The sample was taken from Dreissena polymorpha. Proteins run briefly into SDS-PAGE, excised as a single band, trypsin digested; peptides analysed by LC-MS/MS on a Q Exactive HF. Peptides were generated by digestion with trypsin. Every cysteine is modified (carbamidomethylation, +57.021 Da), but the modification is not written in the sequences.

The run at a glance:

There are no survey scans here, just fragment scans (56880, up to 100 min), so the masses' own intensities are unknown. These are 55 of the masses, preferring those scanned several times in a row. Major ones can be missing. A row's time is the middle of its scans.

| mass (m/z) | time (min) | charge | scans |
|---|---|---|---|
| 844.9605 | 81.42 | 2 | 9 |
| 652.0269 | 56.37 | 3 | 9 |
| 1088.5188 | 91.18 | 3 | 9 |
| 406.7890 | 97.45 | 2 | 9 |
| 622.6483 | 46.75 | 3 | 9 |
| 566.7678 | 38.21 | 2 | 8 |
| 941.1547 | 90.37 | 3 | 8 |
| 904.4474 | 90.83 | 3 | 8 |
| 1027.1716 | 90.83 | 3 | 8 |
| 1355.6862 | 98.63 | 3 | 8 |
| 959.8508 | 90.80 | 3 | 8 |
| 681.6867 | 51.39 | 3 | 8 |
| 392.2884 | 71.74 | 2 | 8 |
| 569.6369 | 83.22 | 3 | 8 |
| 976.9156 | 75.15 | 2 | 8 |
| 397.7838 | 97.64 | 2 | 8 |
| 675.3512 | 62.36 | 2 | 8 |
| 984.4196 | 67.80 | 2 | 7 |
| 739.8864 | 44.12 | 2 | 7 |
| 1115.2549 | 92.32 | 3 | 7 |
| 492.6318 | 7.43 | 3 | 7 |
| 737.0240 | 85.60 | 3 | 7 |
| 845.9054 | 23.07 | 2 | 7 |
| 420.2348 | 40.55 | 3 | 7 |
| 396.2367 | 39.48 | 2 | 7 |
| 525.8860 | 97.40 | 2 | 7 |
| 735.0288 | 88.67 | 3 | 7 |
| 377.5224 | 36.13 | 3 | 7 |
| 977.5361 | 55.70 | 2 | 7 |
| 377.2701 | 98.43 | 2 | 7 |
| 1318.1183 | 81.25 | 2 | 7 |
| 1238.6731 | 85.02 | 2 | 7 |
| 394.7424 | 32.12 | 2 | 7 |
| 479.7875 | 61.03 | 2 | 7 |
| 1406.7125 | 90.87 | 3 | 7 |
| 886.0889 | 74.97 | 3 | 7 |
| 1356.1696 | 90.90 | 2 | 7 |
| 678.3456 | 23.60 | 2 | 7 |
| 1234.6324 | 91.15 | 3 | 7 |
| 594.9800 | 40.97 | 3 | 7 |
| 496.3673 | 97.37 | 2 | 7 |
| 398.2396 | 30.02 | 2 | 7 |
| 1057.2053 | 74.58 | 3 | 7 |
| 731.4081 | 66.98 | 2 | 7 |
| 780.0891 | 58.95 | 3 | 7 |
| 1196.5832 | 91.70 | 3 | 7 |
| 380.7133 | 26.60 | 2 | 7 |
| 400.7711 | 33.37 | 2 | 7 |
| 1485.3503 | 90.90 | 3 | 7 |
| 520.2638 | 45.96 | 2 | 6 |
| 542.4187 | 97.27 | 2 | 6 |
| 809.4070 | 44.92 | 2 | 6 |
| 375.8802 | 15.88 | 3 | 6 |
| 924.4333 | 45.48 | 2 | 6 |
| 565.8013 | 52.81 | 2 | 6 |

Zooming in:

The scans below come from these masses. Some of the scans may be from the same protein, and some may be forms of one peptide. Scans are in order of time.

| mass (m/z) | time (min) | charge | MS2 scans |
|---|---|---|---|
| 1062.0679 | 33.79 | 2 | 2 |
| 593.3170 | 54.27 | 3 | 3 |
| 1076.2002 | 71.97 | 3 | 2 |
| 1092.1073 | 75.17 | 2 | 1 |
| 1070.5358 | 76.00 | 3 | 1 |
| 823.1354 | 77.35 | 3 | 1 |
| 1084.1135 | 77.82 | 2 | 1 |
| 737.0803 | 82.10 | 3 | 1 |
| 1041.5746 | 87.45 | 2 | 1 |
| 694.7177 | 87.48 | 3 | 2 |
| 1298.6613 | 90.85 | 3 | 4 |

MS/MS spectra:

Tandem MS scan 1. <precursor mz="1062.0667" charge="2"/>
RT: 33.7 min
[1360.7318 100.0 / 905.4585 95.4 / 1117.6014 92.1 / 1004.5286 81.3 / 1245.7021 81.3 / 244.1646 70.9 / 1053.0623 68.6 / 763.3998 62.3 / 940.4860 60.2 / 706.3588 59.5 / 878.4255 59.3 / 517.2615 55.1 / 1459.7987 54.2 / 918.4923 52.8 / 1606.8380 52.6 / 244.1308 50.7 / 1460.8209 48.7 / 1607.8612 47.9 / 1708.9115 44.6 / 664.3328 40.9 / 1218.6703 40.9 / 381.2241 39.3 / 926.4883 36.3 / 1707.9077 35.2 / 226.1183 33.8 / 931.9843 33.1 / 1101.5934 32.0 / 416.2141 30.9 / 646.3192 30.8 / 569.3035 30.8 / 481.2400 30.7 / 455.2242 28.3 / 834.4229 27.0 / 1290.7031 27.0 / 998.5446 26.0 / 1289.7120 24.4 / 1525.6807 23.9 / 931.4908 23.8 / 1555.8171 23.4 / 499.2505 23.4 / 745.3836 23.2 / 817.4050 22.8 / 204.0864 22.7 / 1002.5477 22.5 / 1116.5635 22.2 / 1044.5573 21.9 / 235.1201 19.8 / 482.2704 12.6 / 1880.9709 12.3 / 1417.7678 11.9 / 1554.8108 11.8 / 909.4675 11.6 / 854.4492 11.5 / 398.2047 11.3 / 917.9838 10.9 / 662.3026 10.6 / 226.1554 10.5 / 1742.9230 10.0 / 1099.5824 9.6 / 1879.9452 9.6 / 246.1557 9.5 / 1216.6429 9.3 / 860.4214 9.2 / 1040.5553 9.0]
Fragment annotation:
| m/z | ion |
|---|---|
| 226.1554 | y(2)-18 |
| 235.1201 | HP internal |
| 244.1308 | DK internal |
| 244.1646 | y(2) |
| 381.2241 | y(3) |
| 398.2047 | b(4)-18 |
| 416.2141 | b(4) |
| 482.2704 | y(4) |
| 499.2505 | b(5)-18 |
| 517.2615 | b(5) |
| 569.3035 | y(5) |
| 646.3192 | b(6)-18 |
| 664.3328 | b(6) |
| 706.3588 | y(6) |
| 745.3836 | b(7)-18 |
| 763.3998 | b(7) |
| 817.4050 | y(7)-17 |
| 834.4229 | y(7) |
| 854.4492 | y(15)^2 |
| 860.4214 | b(8)-18 |
| 878.4255 | b(8) |
| 905.4585 | y(8) |
| 931.4908 | b(17)-18^2 |
| 931.9843 | b(17)-17^2 |
| 940.4860 | b(17)^2 |
| 1004.5286 | y(9) |
| 1053.0623 | parent-18^2 |
| 1099.5824 | y(10)-18 |
| 1101.5934 | b(10)-18 |
| 1117.6014 | y(10) |
| 1218.6703 | b(11) |
| 1245.7021 | y(11) |
| 1289.7120 | b(12) |
| 1360.7318 | y(12) |
| 1417.7678 | b(13) |
| 1459.7987 | y(13) |
| 1554.8108 | b(14) |
| 1707.9077 | y(15) |
| 1708.9115 | y(15) 13C |
| 1742.9230 | b(16) |
| 1879.9452 | b(17) |
Putative IDs:
  ATDKTFVDKLVAQHSTHPK - 99%

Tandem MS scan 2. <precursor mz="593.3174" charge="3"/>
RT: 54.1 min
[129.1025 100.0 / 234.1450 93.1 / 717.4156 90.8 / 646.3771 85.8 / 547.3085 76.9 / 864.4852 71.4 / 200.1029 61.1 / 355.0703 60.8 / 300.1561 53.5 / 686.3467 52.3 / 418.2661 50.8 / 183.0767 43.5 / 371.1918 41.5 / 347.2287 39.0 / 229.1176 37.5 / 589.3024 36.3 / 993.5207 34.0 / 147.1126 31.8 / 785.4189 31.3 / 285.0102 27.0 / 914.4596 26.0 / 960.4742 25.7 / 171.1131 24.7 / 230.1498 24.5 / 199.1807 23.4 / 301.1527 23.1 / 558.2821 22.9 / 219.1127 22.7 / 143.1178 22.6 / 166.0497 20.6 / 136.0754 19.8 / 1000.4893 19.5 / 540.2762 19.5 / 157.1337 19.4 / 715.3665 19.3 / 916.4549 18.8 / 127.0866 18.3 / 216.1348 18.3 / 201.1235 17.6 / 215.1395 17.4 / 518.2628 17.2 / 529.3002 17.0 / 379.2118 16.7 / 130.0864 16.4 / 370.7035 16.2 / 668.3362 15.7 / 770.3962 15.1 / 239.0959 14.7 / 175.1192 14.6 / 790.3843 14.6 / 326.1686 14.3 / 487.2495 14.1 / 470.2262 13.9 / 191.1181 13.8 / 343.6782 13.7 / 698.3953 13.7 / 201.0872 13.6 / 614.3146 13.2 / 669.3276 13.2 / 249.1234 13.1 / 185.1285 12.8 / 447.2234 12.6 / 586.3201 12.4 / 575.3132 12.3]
Fragment annotation:
| m/z | ion |
|---|---|
| 129.1025 | y(1)-18 |
| 130.0864 | y(1)-17 |
| 143.1178 | AV-28 internal |
| 147.1126 | y(1) |
| 157.1337 | AI-28 internal |
| 171.1131 | AV internal |
| 183.0767 | b(2)-17 |
| 185.1285 | AI internal |
| 191.1181 | FA-28 internal |
| 200.1029 | b(2) |
| 201.0872 | EA internal |
| 201.1235 | y(4)-17^2 |
| 216.1348 | y(2)-18 |
| 219.1127 | FA internal |
| 229.1176 | VE internal |
| 230.1498 | TK internal |
| 234.1450 | y(2) |
| 300.1561 | AVE internal |
| 301.1527 | b(3) |
| 343.6782 | b(6)^2 |
| 347.2287 | y(3) |
| 371.1918 | AVEA internal |
| 418.2661 | y(4) |
| 447.2234 | VEFA internal |
| 487.2495 | QTKE internal |
| 529.3002 | y(5)-18 |
| 540.2762 | b(5)-18 |
| 547.3085 | y(5) |
| 558.2821 | b(5) |
| 646.3771 | y(6) |
| 668.3362 | b(6)-18 |
| 669.3276 | b(6)-17 |
| 686.3467 | b(6) |
| 717.4156 | y(7) |
| 785.4189 | b(7) |
| 864.4852 | y(8) |
| 914.4596 | b(8) |
| 993.5207 | y(9) |
Putative IDs:
  AQTKEQVEFAVEAISK - 99%

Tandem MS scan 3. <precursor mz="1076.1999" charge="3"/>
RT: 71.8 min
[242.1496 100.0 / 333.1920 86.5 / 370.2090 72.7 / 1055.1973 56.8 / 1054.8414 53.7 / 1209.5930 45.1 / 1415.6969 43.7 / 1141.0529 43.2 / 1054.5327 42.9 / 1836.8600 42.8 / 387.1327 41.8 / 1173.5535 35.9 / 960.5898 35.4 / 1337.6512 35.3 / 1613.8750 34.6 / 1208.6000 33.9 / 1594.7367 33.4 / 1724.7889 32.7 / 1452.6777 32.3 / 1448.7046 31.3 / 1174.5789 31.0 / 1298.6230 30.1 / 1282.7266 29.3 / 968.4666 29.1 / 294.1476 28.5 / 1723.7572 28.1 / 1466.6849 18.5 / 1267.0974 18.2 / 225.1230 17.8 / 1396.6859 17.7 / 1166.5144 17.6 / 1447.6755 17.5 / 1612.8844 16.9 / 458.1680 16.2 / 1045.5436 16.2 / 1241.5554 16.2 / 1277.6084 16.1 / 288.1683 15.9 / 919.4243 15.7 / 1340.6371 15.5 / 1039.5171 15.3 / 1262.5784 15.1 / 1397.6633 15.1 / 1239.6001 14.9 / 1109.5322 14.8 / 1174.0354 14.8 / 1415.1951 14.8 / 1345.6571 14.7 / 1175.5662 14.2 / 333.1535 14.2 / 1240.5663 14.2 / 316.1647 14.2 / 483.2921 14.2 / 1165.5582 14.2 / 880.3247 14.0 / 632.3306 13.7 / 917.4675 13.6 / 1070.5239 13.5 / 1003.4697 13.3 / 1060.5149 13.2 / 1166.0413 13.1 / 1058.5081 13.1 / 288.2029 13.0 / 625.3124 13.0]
Fragment annotation:
| m/z | ion |
|---|---|
| 225.1230 | b(2)-17 |
| 242.1496 | b(2) |
| 288.1683 | y(4)^2 |
| 316.1647 | y(2)-17 |
| 333.1920 | y(2) |
| 370.2090 | b(3) |
| 483.2921 | b(4) |
| 632.3306 | y(5) |
| 917.4675 | y(7) |
| 1045.5436 | y(8) |
| 1054.5327 | parent-64^3 |
| 1208.6000 | y(9) |
| 1209.5930 | y(9) 13C |
| 1298.6230 | y(20)^2 |
| 1337.6512 | y(10) |
| 1448.7046 | y(11)-18 |
| 1466.6849 | y(11) |
| 1594.7367 | y(12) |
| 1836.8600 | y(14) |
Putative IDs:
  LQQLFNHTM[Oxidation]FILEQEEYQREGIEWK as its M+1 isotope - 85%
  LQQLFN[Deamidated]HTM[Oxidation]FILEQEEYQREGIEWK - 10%
The extra dalton could be deamidation or an isotope peak.

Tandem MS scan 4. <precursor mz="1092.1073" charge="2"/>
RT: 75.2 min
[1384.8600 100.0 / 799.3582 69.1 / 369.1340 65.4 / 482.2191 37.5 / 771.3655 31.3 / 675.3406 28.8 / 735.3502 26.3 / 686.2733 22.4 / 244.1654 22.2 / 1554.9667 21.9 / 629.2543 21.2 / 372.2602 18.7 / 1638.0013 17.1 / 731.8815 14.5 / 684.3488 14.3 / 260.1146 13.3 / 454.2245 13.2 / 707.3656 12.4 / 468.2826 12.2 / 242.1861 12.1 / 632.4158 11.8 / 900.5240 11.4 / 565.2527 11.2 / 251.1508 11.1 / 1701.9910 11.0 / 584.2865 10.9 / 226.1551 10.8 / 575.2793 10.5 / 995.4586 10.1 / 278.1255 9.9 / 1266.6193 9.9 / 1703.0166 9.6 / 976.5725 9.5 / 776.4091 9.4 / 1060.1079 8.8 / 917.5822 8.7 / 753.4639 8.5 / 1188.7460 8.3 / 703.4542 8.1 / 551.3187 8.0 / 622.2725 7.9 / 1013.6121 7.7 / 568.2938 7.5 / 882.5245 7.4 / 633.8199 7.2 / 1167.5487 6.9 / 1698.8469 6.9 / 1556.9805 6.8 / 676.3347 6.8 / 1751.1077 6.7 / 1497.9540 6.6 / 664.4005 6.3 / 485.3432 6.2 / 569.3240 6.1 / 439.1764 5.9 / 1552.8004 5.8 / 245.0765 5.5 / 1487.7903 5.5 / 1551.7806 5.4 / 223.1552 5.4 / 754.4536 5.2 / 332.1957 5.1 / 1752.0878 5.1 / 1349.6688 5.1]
Fragment annotation:
| m/z | ion |
|---|---|
| 223.1552 | HL-28 internal |
| 226.1551 | y(2)-18 |
| 242.1861 | LK internal |
| 244.1654 | y(2) |
| 251.1508 | HL internal |
| 332.1957 | LAF internal |
| 369.1340 | b(3) |
| 372.2602 | y(3) |
| 454.2245 | a(4) |
| 468.2826 | PVTAV internal |
| 482.2191 | b(4) |
| 485.3432 | y(4) |
| 565.2527 | b(5)-64 |
| 575.2793 | b(11)-18^2 |
| 584.2865 | b(11)^2 |
| 622.2725 | b(6)-64 |
| 629.2543 | b(5) |
| 632.4158 | y(5) |
| 633.8199 | b(12)^2 |
| 675.3406 | b(13)-18^2 |
| 684.3488 | b(13)^2 |
| 686.2733 | b(6) |
| 703.4542 | y(6) |
| 731.8815 | b(14)-18^2 |
| 771.3655 | a(7) |
| 776.4091 | b(15)^2 |
| 799.3582 | b(7) |
| 917.5822 | y(8) |
| 976.5725 | y(18)^2 |
| 1060.1079 | parent-64^2 |
| 1167.5487 | b(11) |
| 1188.7460 | y(11) |
| 1266.6193 | b(12) |
| 1349.6688 | b(13)-18 |
| 1384.8600 | y(13) |
| 1497.9540 | y(14) |
| 1551.7806 | b(15) |
| 1554.9667 | y(15) |
| 1638.0013 | y(16)-64 |
| 1698.8469 | b(16) |
| 1701.9910 | y(16) |
Putative IDs:
  ACHLM[Oxidation]GLPVTAVTLAFLKPK - 99%

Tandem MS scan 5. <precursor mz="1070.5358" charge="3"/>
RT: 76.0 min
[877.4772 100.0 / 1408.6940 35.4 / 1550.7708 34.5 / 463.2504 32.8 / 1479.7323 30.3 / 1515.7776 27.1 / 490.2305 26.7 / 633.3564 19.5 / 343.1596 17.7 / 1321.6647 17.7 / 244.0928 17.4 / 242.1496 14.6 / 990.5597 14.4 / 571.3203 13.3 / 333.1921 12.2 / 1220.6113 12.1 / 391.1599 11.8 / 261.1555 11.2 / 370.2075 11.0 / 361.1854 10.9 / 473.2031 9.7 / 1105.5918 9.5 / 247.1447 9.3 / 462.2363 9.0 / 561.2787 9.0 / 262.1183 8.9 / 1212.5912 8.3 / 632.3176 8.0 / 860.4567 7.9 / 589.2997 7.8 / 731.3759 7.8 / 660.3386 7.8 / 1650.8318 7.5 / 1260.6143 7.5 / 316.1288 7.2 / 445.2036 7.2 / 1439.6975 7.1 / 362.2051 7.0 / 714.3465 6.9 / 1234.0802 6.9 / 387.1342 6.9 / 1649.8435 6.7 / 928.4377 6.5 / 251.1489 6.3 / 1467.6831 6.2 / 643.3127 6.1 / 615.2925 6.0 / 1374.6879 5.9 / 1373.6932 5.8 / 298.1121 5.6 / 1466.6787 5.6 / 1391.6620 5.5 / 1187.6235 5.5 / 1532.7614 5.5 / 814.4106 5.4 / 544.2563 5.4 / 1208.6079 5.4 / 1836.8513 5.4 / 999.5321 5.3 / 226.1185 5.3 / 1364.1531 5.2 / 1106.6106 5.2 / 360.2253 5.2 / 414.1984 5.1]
Fragment annotation:
| m/z | ion |
|---|---|
| 242.1496 | b(2) |
| 333.1921 | y(2) |
| 370.2075 | b(3) |
| 445.2036 | y(3)-17 |
| 462.2363 | y(3) |
| 928.4377 | b(15)-17^2 |
| 1208.6079 | y(9) |
| 1260.6143 | b(10) |
| 1364.1531 | y(21)^2 |
| 1373.6932 | b(11) |
| 1374.6879 | b(22)^2 |
| 1466.6787 | y(11) |
| 1467.6831 | y(11) 13C |
| 1836.8513 | y(14) |
Putative IDs:
  LQQLFNHTMFILEQEEYQREGIEWK - 90%

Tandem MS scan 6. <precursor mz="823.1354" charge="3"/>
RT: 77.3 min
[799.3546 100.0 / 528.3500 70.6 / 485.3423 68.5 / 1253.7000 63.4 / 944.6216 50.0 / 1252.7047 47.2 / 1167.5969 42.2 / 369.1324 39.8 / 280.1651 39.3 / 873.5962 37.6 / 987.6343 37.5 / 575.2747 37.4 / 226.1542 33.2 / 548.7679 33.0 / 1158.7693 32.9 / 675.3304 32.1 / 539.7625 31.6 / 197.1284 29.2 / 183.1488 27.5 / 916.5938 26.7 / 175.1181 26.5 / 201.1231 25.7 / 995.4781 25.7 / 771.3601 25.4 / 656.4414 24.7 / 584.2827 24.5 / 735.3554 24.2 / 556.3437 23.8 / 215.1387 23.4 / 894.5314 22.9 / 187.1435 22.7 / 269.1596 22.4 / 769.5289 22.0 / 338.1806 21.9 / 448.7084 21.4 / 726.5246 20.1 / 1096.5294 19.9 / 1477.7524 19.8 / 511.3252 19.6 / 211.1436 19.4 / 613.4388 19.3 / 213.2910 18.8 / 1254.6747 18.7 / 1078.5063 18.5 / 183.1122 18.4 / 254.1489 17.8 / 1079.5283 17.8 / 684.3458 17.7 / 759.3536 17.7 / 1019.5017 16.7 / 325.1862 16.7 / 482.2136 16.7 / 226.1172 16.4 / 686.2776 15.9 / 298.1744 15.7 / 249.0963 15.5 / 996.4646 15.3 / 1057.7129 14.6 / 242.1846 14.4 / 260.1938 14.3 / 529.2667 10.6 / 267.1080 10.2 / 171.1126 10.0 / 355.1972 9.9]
Fragment annotation:
| m/z | ion |
|---|---|
| 242.1846 | y(2)-18 |
| 260.1938 | y(2) |
| 280.1651 | PVT-18 internal |
| 298.1744 | PVT internal |
| 369.1324 | b(3) |
| 448.7084 | b(8)^2 |
| 482.2136 | b(4) |
| 511.3252 | y(4)-17 |
| 528.3500 | y(4) |
| 539.7625 | b(10)-18^2 |
| 548.7679 | b(10)^2 |
| 575.2747 | b(11)-18^2 |
| 584.2827 | b(11)^2 |
| 656.4414 | y(5) |
| 675.3304 | b(13)-18^2 |
| 684.3458 | b(13)^2 |
| 686.2776 | b(6) |
| 735.3554 | b(7)-64 |
| 769.5289 | y(6) |
| 771.3601 | a(7) |
| 799.3546 | b(7) |
| 916.5938 | y(7) |
| 987.6343 | y(8) |
| 995.4781 | b(9) |
| 1078.5063 | b(10)-18 |
| 1096.5294 | b(10) |
Putative IDs:
  ACHLM[Oxidation]GLPVTAVTLAFLKPK[Carbamyl]IK - 45%
  ACHLM[Oxidation]GLPVTAVTLAFLK[Carbamyl]PKIK - 15%
These differ only in where the modification sits.

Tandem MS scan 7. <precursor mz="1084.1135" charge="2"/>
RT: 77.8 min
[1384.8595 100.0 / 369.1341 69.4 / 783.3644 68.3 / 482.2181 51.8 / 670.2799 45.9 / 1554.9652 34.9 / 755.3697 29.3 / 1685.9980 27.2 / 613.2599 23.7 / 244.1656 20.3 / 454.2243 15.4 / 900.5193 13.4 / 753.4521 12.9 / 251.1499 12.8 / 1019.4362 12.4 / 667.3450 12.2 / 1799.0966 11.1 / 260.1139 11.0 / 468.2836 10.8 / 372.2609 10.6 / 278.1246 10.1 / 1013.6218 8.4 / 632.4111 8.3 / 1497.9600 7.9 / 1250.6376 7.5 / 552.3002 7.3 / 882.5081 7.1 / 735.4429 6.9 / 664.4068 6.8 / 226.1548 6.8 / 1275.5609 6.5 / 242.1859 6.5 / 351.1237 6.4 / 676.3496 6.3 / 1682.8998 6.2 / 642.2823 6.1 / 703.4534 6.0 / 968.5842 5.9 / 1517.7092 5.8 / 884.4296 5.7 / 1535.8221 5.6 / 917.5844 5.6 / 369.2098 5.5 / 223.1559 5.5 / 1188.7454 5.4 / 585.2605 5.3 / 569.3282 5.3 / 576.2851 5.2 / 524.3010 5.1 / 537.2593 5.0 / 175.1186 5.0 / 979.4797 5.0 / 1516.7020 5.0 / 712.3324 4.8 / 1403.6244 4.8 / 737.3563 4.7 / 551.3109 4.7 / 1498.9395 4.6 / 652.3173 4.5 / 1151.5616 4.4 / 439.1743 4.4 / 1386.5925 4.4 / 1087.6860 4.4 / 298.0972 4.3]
Against scan 4, this peptide measures about 15.99 Da lighter. The peaks in common include scan 4's y(3), y(5), y(6), y(8), y(11), y(13), y(14) and y(15). Moved by the same mass, divided by the ion's charge: scan 4's b(5) to 613.2599, b(6) to 670.2799, b(7) to 783.3644, b(11) to 1151.5616, b(11)^2 to 576.2851.
Fragment annotation:
| m/z | ion |
|---|---|
| 223.1559 | HL-28 internal |
| 226.1548 | y(2)-18 |
| 242.1859 | LK internal |
| 244.1656 | y(2) |
| 251.1499 | HL internal |
| 298.0972 | CH internal |
| 351.1237 | b(3)-18 |
| 369.1341 | b(3) |
| 372.2609 | y(3) |
| 454.2243 | a(4) |
| 468.2836 | PVTAV internal |
| 482.2181 | b(4) |
| 569.3282 | PVTAVT internal |
| 576.2851 | b(11)^2 |
| 585.2605 | a(5) |
| 613.2599 | b(5) |
| 632.4111 | y(5) |
| 642.2823 | a(6) |
| 667.3450 | b(13)-18^2 |
| 670.2799 | b(6) |
| 676.3496 | b(13)^2 |
| 703.4534 | y(6) |
| 755.3697 | a(7) |
| 783.3644 | b(7) |
| 917.5844 | y(8) |
| 968.5842 | y(18)^2 |
| 979.4797 | b(9) |
| 1087.6860 | y(10) |
| 1151.5616 | b(11) |
| 1188.7454 | y(11) |
| 1250.6376 | b(12) |
| 1384.8595 | y(13) |
| 1497.9600 | y(14) |
| 1535.8221 | b(15) |
| 1554.9652 | y(15) |
| 1682.8998 | b(16) |
| 1685.9980 | y(16) |
| 1799.0966 | y(17) |
Putative IDs:
  ACHLMGLPVTAVTLAFLKPK - 99%

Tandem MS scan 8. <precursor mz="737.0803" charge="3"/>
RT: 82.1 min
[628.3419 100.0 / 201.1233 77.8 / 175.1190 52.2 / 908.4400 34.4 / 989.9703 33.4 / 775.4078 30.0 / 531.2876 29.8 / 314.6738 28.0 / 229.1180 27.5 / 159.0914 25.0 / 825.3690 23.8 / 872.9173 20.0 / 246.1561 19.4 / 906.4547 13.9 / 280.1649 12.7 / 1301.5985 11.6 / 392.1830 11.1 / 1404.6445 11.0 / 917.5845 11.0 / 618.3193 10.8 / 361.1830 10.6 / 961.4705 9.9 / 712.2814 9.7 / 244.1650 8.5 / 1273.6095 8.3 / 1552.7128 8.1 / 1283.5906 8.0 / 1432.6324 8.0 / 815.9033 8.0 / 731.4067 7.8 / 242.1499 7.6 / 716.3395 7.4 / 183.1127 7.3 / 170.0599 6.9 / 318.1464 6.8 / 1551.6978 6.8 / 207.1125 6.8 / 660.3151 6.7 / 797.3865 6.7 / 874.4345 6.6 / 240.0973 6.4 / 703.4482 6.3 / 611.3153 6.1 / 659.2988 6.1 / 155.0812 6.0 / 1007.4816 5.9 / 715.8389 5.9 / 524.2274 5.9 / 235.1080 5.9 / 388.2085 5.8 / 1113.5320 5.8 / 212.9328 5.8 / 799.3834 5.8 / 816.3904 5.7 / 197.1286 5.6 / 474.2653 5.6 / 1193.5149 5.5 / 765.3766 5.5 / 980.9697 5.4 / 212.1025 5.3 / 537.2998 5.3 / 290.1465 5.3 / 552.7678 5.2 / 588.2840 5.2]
Fragment annotation: no assignments
Putative IDs: no reliable match

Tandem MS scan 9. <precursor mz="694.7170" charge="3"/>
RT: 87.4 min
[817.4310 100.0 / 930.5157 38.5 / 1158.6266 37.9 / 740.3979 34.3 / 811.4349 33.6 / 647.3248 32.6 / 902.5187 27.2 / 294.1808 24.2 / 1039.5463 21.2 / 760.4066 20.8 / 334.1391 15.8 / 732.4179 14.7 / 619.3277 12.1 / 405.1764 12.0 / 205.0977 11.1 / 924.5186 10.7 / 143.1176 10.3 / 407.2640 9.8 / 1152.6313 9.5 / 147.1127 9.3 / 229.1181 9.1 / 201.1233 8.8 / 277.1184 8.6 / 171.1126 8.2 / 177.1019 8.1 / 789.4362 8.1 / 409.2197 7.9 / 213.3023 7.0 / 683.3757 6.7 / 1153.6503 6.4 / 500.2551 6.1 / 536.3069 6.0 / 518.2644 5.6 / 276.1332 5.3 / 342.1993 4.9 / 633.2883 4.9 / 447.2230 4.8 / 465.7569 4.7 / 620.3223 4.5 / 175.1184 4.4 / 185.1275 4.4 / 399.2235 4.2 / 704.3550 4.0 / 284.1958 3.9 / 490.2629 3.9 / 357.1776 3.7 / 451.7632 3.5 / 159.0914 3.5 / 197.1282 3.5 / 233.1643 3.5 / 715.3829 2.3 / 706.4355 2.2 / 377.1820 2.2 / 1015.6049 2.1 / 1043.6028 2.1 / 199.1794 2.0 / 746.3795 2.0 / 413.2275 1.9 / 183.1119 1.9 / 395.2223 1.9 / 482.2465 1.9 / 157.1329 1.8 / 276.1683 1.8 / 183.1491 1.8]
Fragment annotation:
| m/z | ion |
|---|---|
| 143.1176 | IG-28 internal |
| 147.1127 | y(1) |
| 157.1329 | IA-28 internal |
| 171.1126 | IG internal |
| 177.1019 | GF-28 internal |
| 185.1275 | IA internal |
| 201.1233 | LD-28 internal |
| 205.0977 | GF internal |
| 229.1181 | LD internal |
| 276.1332 | AGF internal |
| 276.1683 | y(2)-18 |
| 277.1184 | FE internal |
| 284.1958 | IGI internal |
| 294.1808 | y(2) |
| 334.1391 | GFE internal |
| 342.1993 | ILD internal |
| 357.1776 | DIAG internal |
| 399.2235 | GILD internal |
| 405.1764 | AGFE internal |
| 407.2640 | y(3) |
| 409.2197 | b(8)^2 |
| 413.2275 | b(4) |
| 447.2230 | GFEI internal |
| 465.7569 | b(9)^2 |
| 482.2465 | b(5)-18 |
| 500.2551 | b(5) |
| 536.3069 | y(4) |
| 619.3277 | a(6) |
| 647.3248 | b(6) |
| 683.3757 | y(5) |
| 732.4179 | a(7) |
| 740.3979 | y(6) |
| 760.4066 | b(7) |
| 789.4362 | a(8) |
| 811.4349 | y(7) |
| 817.4310 | b(8) |
| 902.5187 | a(9) |
| 924.5186 | y(8) |
| 930.5157 | b(9) |
| 1015.6049 | a(10) |
| 1039.5463 | y(9) |
| 1043.6028 | b(10) |
| 1152.6313 | y(10) |
| 1158.6266 | b(11) |
Putative IDs:
  RQGASFIGILDIAGFEIFK - 99%

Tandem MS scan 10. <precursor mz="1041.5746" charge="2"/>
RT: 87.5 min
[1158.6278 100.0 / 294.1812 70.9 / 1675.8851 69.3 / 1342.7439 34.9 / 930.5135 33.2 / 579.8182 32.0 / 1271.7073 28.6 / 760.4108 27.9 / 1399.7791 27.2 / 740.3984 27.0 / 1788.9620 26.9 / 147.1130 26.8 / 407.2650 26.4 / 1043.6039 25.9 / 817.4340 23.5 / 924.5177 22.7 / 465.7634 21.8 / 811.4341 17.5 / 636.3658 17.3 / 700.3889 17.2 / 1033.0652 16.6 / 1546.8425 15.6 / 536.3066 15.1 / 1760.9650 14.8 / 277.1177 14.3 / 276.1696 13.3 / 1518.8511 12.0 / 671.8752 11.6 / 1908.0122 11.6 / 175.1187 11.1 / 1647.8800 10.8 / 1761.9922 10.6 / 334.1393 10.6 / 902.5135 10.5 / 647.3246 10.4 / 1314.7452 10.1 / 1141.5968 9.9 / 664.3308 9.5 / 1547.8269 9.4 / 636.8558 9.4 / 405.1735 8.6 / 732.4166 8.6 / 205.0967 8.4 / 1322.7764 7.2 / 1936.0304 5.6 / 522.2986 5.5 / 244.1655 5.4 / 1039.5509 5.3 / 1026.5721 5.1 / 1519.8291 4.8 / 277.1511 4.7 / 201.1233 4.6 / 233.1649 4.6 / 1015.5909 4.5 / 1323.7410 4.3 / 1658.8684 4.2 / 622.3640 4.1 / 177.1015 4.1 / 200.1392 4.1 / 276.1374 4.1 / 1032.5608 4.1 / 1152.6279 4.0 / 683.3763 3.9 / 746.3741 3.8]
Same neutral mass as scan 9, in a different charge state and at about the same time. Recurring here: that scan's y(3), y(4), y(5), y(6), y(7), y(8), y(9) and y(10).
Fragment annotation:
| m/z | ion |
|---|---|
| 147.1130 | y(1) |
| 177.1015 | GF-28 internal |
| 205.0967 | GF internal |
| 276.1696 | y(2)-18 |
| 277.1177 | FE internal |
| 277.1511 | y(2)-17 |
| 294.1812 | y(2) |
| 334.1393 | GFE internal |
| 405.1735 | AGFE internal |
| 407.2650 | y(3) |
| 465.7634 | b(9)^2 |
| 522.2986 | b(10)^2 |
| 536.3066 | y(4) |
| 579.8182 | b(11)^2 |
| 636.3658 | b(12)^2 |
| 647.3246 | b(6) |
| 671.8752 | b(13)^2 |
| 683.3763 | y(5) |
| 700.3889 | b(14)^2 |
| 732.4166 | a(7) |
| 740.3984 | y(6) |
| 760.4108 | b(7) |
| 811.4341 | y(7) |
| 817.4340 | b(8) |
| 924.5177 | y(8) |
| 930.5135 | b(9) |
| 1026.5721 | b(10)-17 |
| 1032.5608 | parent-18^2 |
| 1033.0652 | parent-17^2 |
| 1039.5509 | y(9) |
| 1043.6039 | b(10) |
| 1141.5968 | b(11)-17 |
| 1152.6279 | y(10) |
| 1158.6278 | b(11) |
| 1271.7073 | b(12) |
| 1314.7452 | a(13) |
| 1342.7439 | b(13) |
| 1399.7791 | b(14) |
| 1518.8511 | a(15) |
| 1546.8425 | b(15) |
| 1647.8800 | a(16) |
| 1658.8684 | b(16)-17 |
| 1675.8851 | b(16) |
| 1760.9650 | a(17) |
| 1788.9620 | b(17) |
| 1908.0122 | y(18)-18 |
| 1936.0304 | b(18) |
Putative IDs:
  RQGASFIGILDIAGFEIFK - 99%

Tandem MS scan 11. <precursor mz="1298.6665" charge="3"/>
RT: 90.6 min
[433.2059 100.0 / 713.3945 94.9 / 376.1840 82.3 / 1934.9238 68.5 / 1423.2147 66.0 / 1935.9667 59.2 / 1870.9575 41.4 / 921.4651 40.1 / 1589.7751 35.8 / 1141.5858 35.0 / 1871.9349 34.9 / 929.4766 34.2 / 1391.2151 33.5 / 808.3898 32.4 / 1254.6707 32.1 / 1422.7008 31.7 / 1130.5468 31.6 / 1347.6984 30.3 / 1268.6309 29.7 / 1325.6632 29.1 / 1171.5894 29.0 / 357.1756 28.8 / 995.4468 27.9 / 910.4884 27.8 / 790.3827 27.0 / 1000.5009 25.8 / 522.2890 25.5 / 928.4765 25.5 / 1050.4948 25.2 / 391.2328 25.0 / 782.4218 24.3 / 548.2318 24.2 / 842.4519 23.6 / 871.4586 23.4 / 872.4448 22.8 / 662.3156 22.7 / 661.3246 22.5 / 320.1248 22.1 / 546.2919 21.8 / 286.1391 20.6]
Fragment annotation:
| m/z | ion |
|---|---|
| 286.1391 | GLD internal |
| 320.1248 | DFG internal |
| 357.1756 | DLQ internal |
| 376.1840 | b(3) |
| 391.2328 | y(3) |
| 433.2059 | IDFG internal |
| 790.3827 | b(7)-18 |
| 808.3898 | b(7) |
| 921.4651 | b(8) |
| 1934.9238 | y(16) |
Putative IDs:
  FIDFGLDLQPTIDLLEKPM[Oxidation]GILALLDEECWFPK as its M+1 isotope - 45%
  FIDFGLDLQPTIDLLEKPMGILALLDEECW[Oxidation]FPK as its M+1 isotope - 5%
These differ only in where the modification sits.

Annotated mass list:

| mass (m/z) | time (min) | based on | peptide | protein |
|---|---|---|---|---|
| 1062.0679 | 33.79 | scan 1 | ATDKTFVDKLVAQHSTHPK | Myosin motor domain-containing protein (A0A9D4RDQ0) |
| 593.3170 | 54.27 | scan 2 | AQTKEQVEFAVEAISK | Myosin motor domain-containing protein (A0A9D4RDQ0) |
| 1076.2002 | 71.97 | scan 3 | LQQLFNHTM[Oxidation]FILEQEEYQREGIEWK as its M+1 isotope | Myosin motor domain-containing protein (A0A9D4RDQ0) |
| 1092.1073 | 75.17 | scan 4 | ACHLM[Oxidation]GLPVTAVTLAFLKPK | Myosin motor domain-containing protein (A0A9D4RDQ0) |
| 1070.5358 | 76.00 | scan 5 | LQQLFNHTMFILEQEEYQREGIEWK | Myosin motor domain-containing protein (A0A9D4RDQ0) |
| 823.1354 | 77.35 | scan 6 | ACHLM[Oxidation]GLPVTAVTLAFLKPK[Carbamyl]IK (only a guess) | Myosin motor domain-containing protein (A0A9D4RDQ0), if the peptide is right |
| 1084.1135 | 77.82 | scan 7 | ACHLMGLPVTAVTLAFLKPK | Myosin motor domain-containing protein (A0A9D4RDQ0) |
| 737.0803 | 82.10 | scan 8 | unlabelled | - |
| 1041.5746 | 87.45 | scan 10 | RQGASFIGILDIAGFEIFK | Myosin motor domain-containing protein (A0A9D4RDQ0) |
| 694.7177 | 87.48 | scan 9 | RQGASFIGILDIAGFEIFK | Myosin motor domain-containing protein (A0A9D4RDQ0) |
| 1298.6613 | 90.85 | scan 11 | FIDFGLDLQPTIDLLEKPM[Oxidation]GILALLDEECWFPK as its M+1 isotope (only a guess) | Myosin motor domain-containing protein (A0A9D4RDQ0), if the peptide is right |

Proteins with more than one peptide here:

- Scans 1, 2, 3, 4, 5, 7, 9 and 10: 5 peptides of Myosin motor domain-containing protein (DPMN_026642, A0A9D4RDQ0). These scans cover residues 282-301, 312-327, 350-368, 384-408 and 442-460 of its 1856 residues. Scans 6 and 11 may belong here too.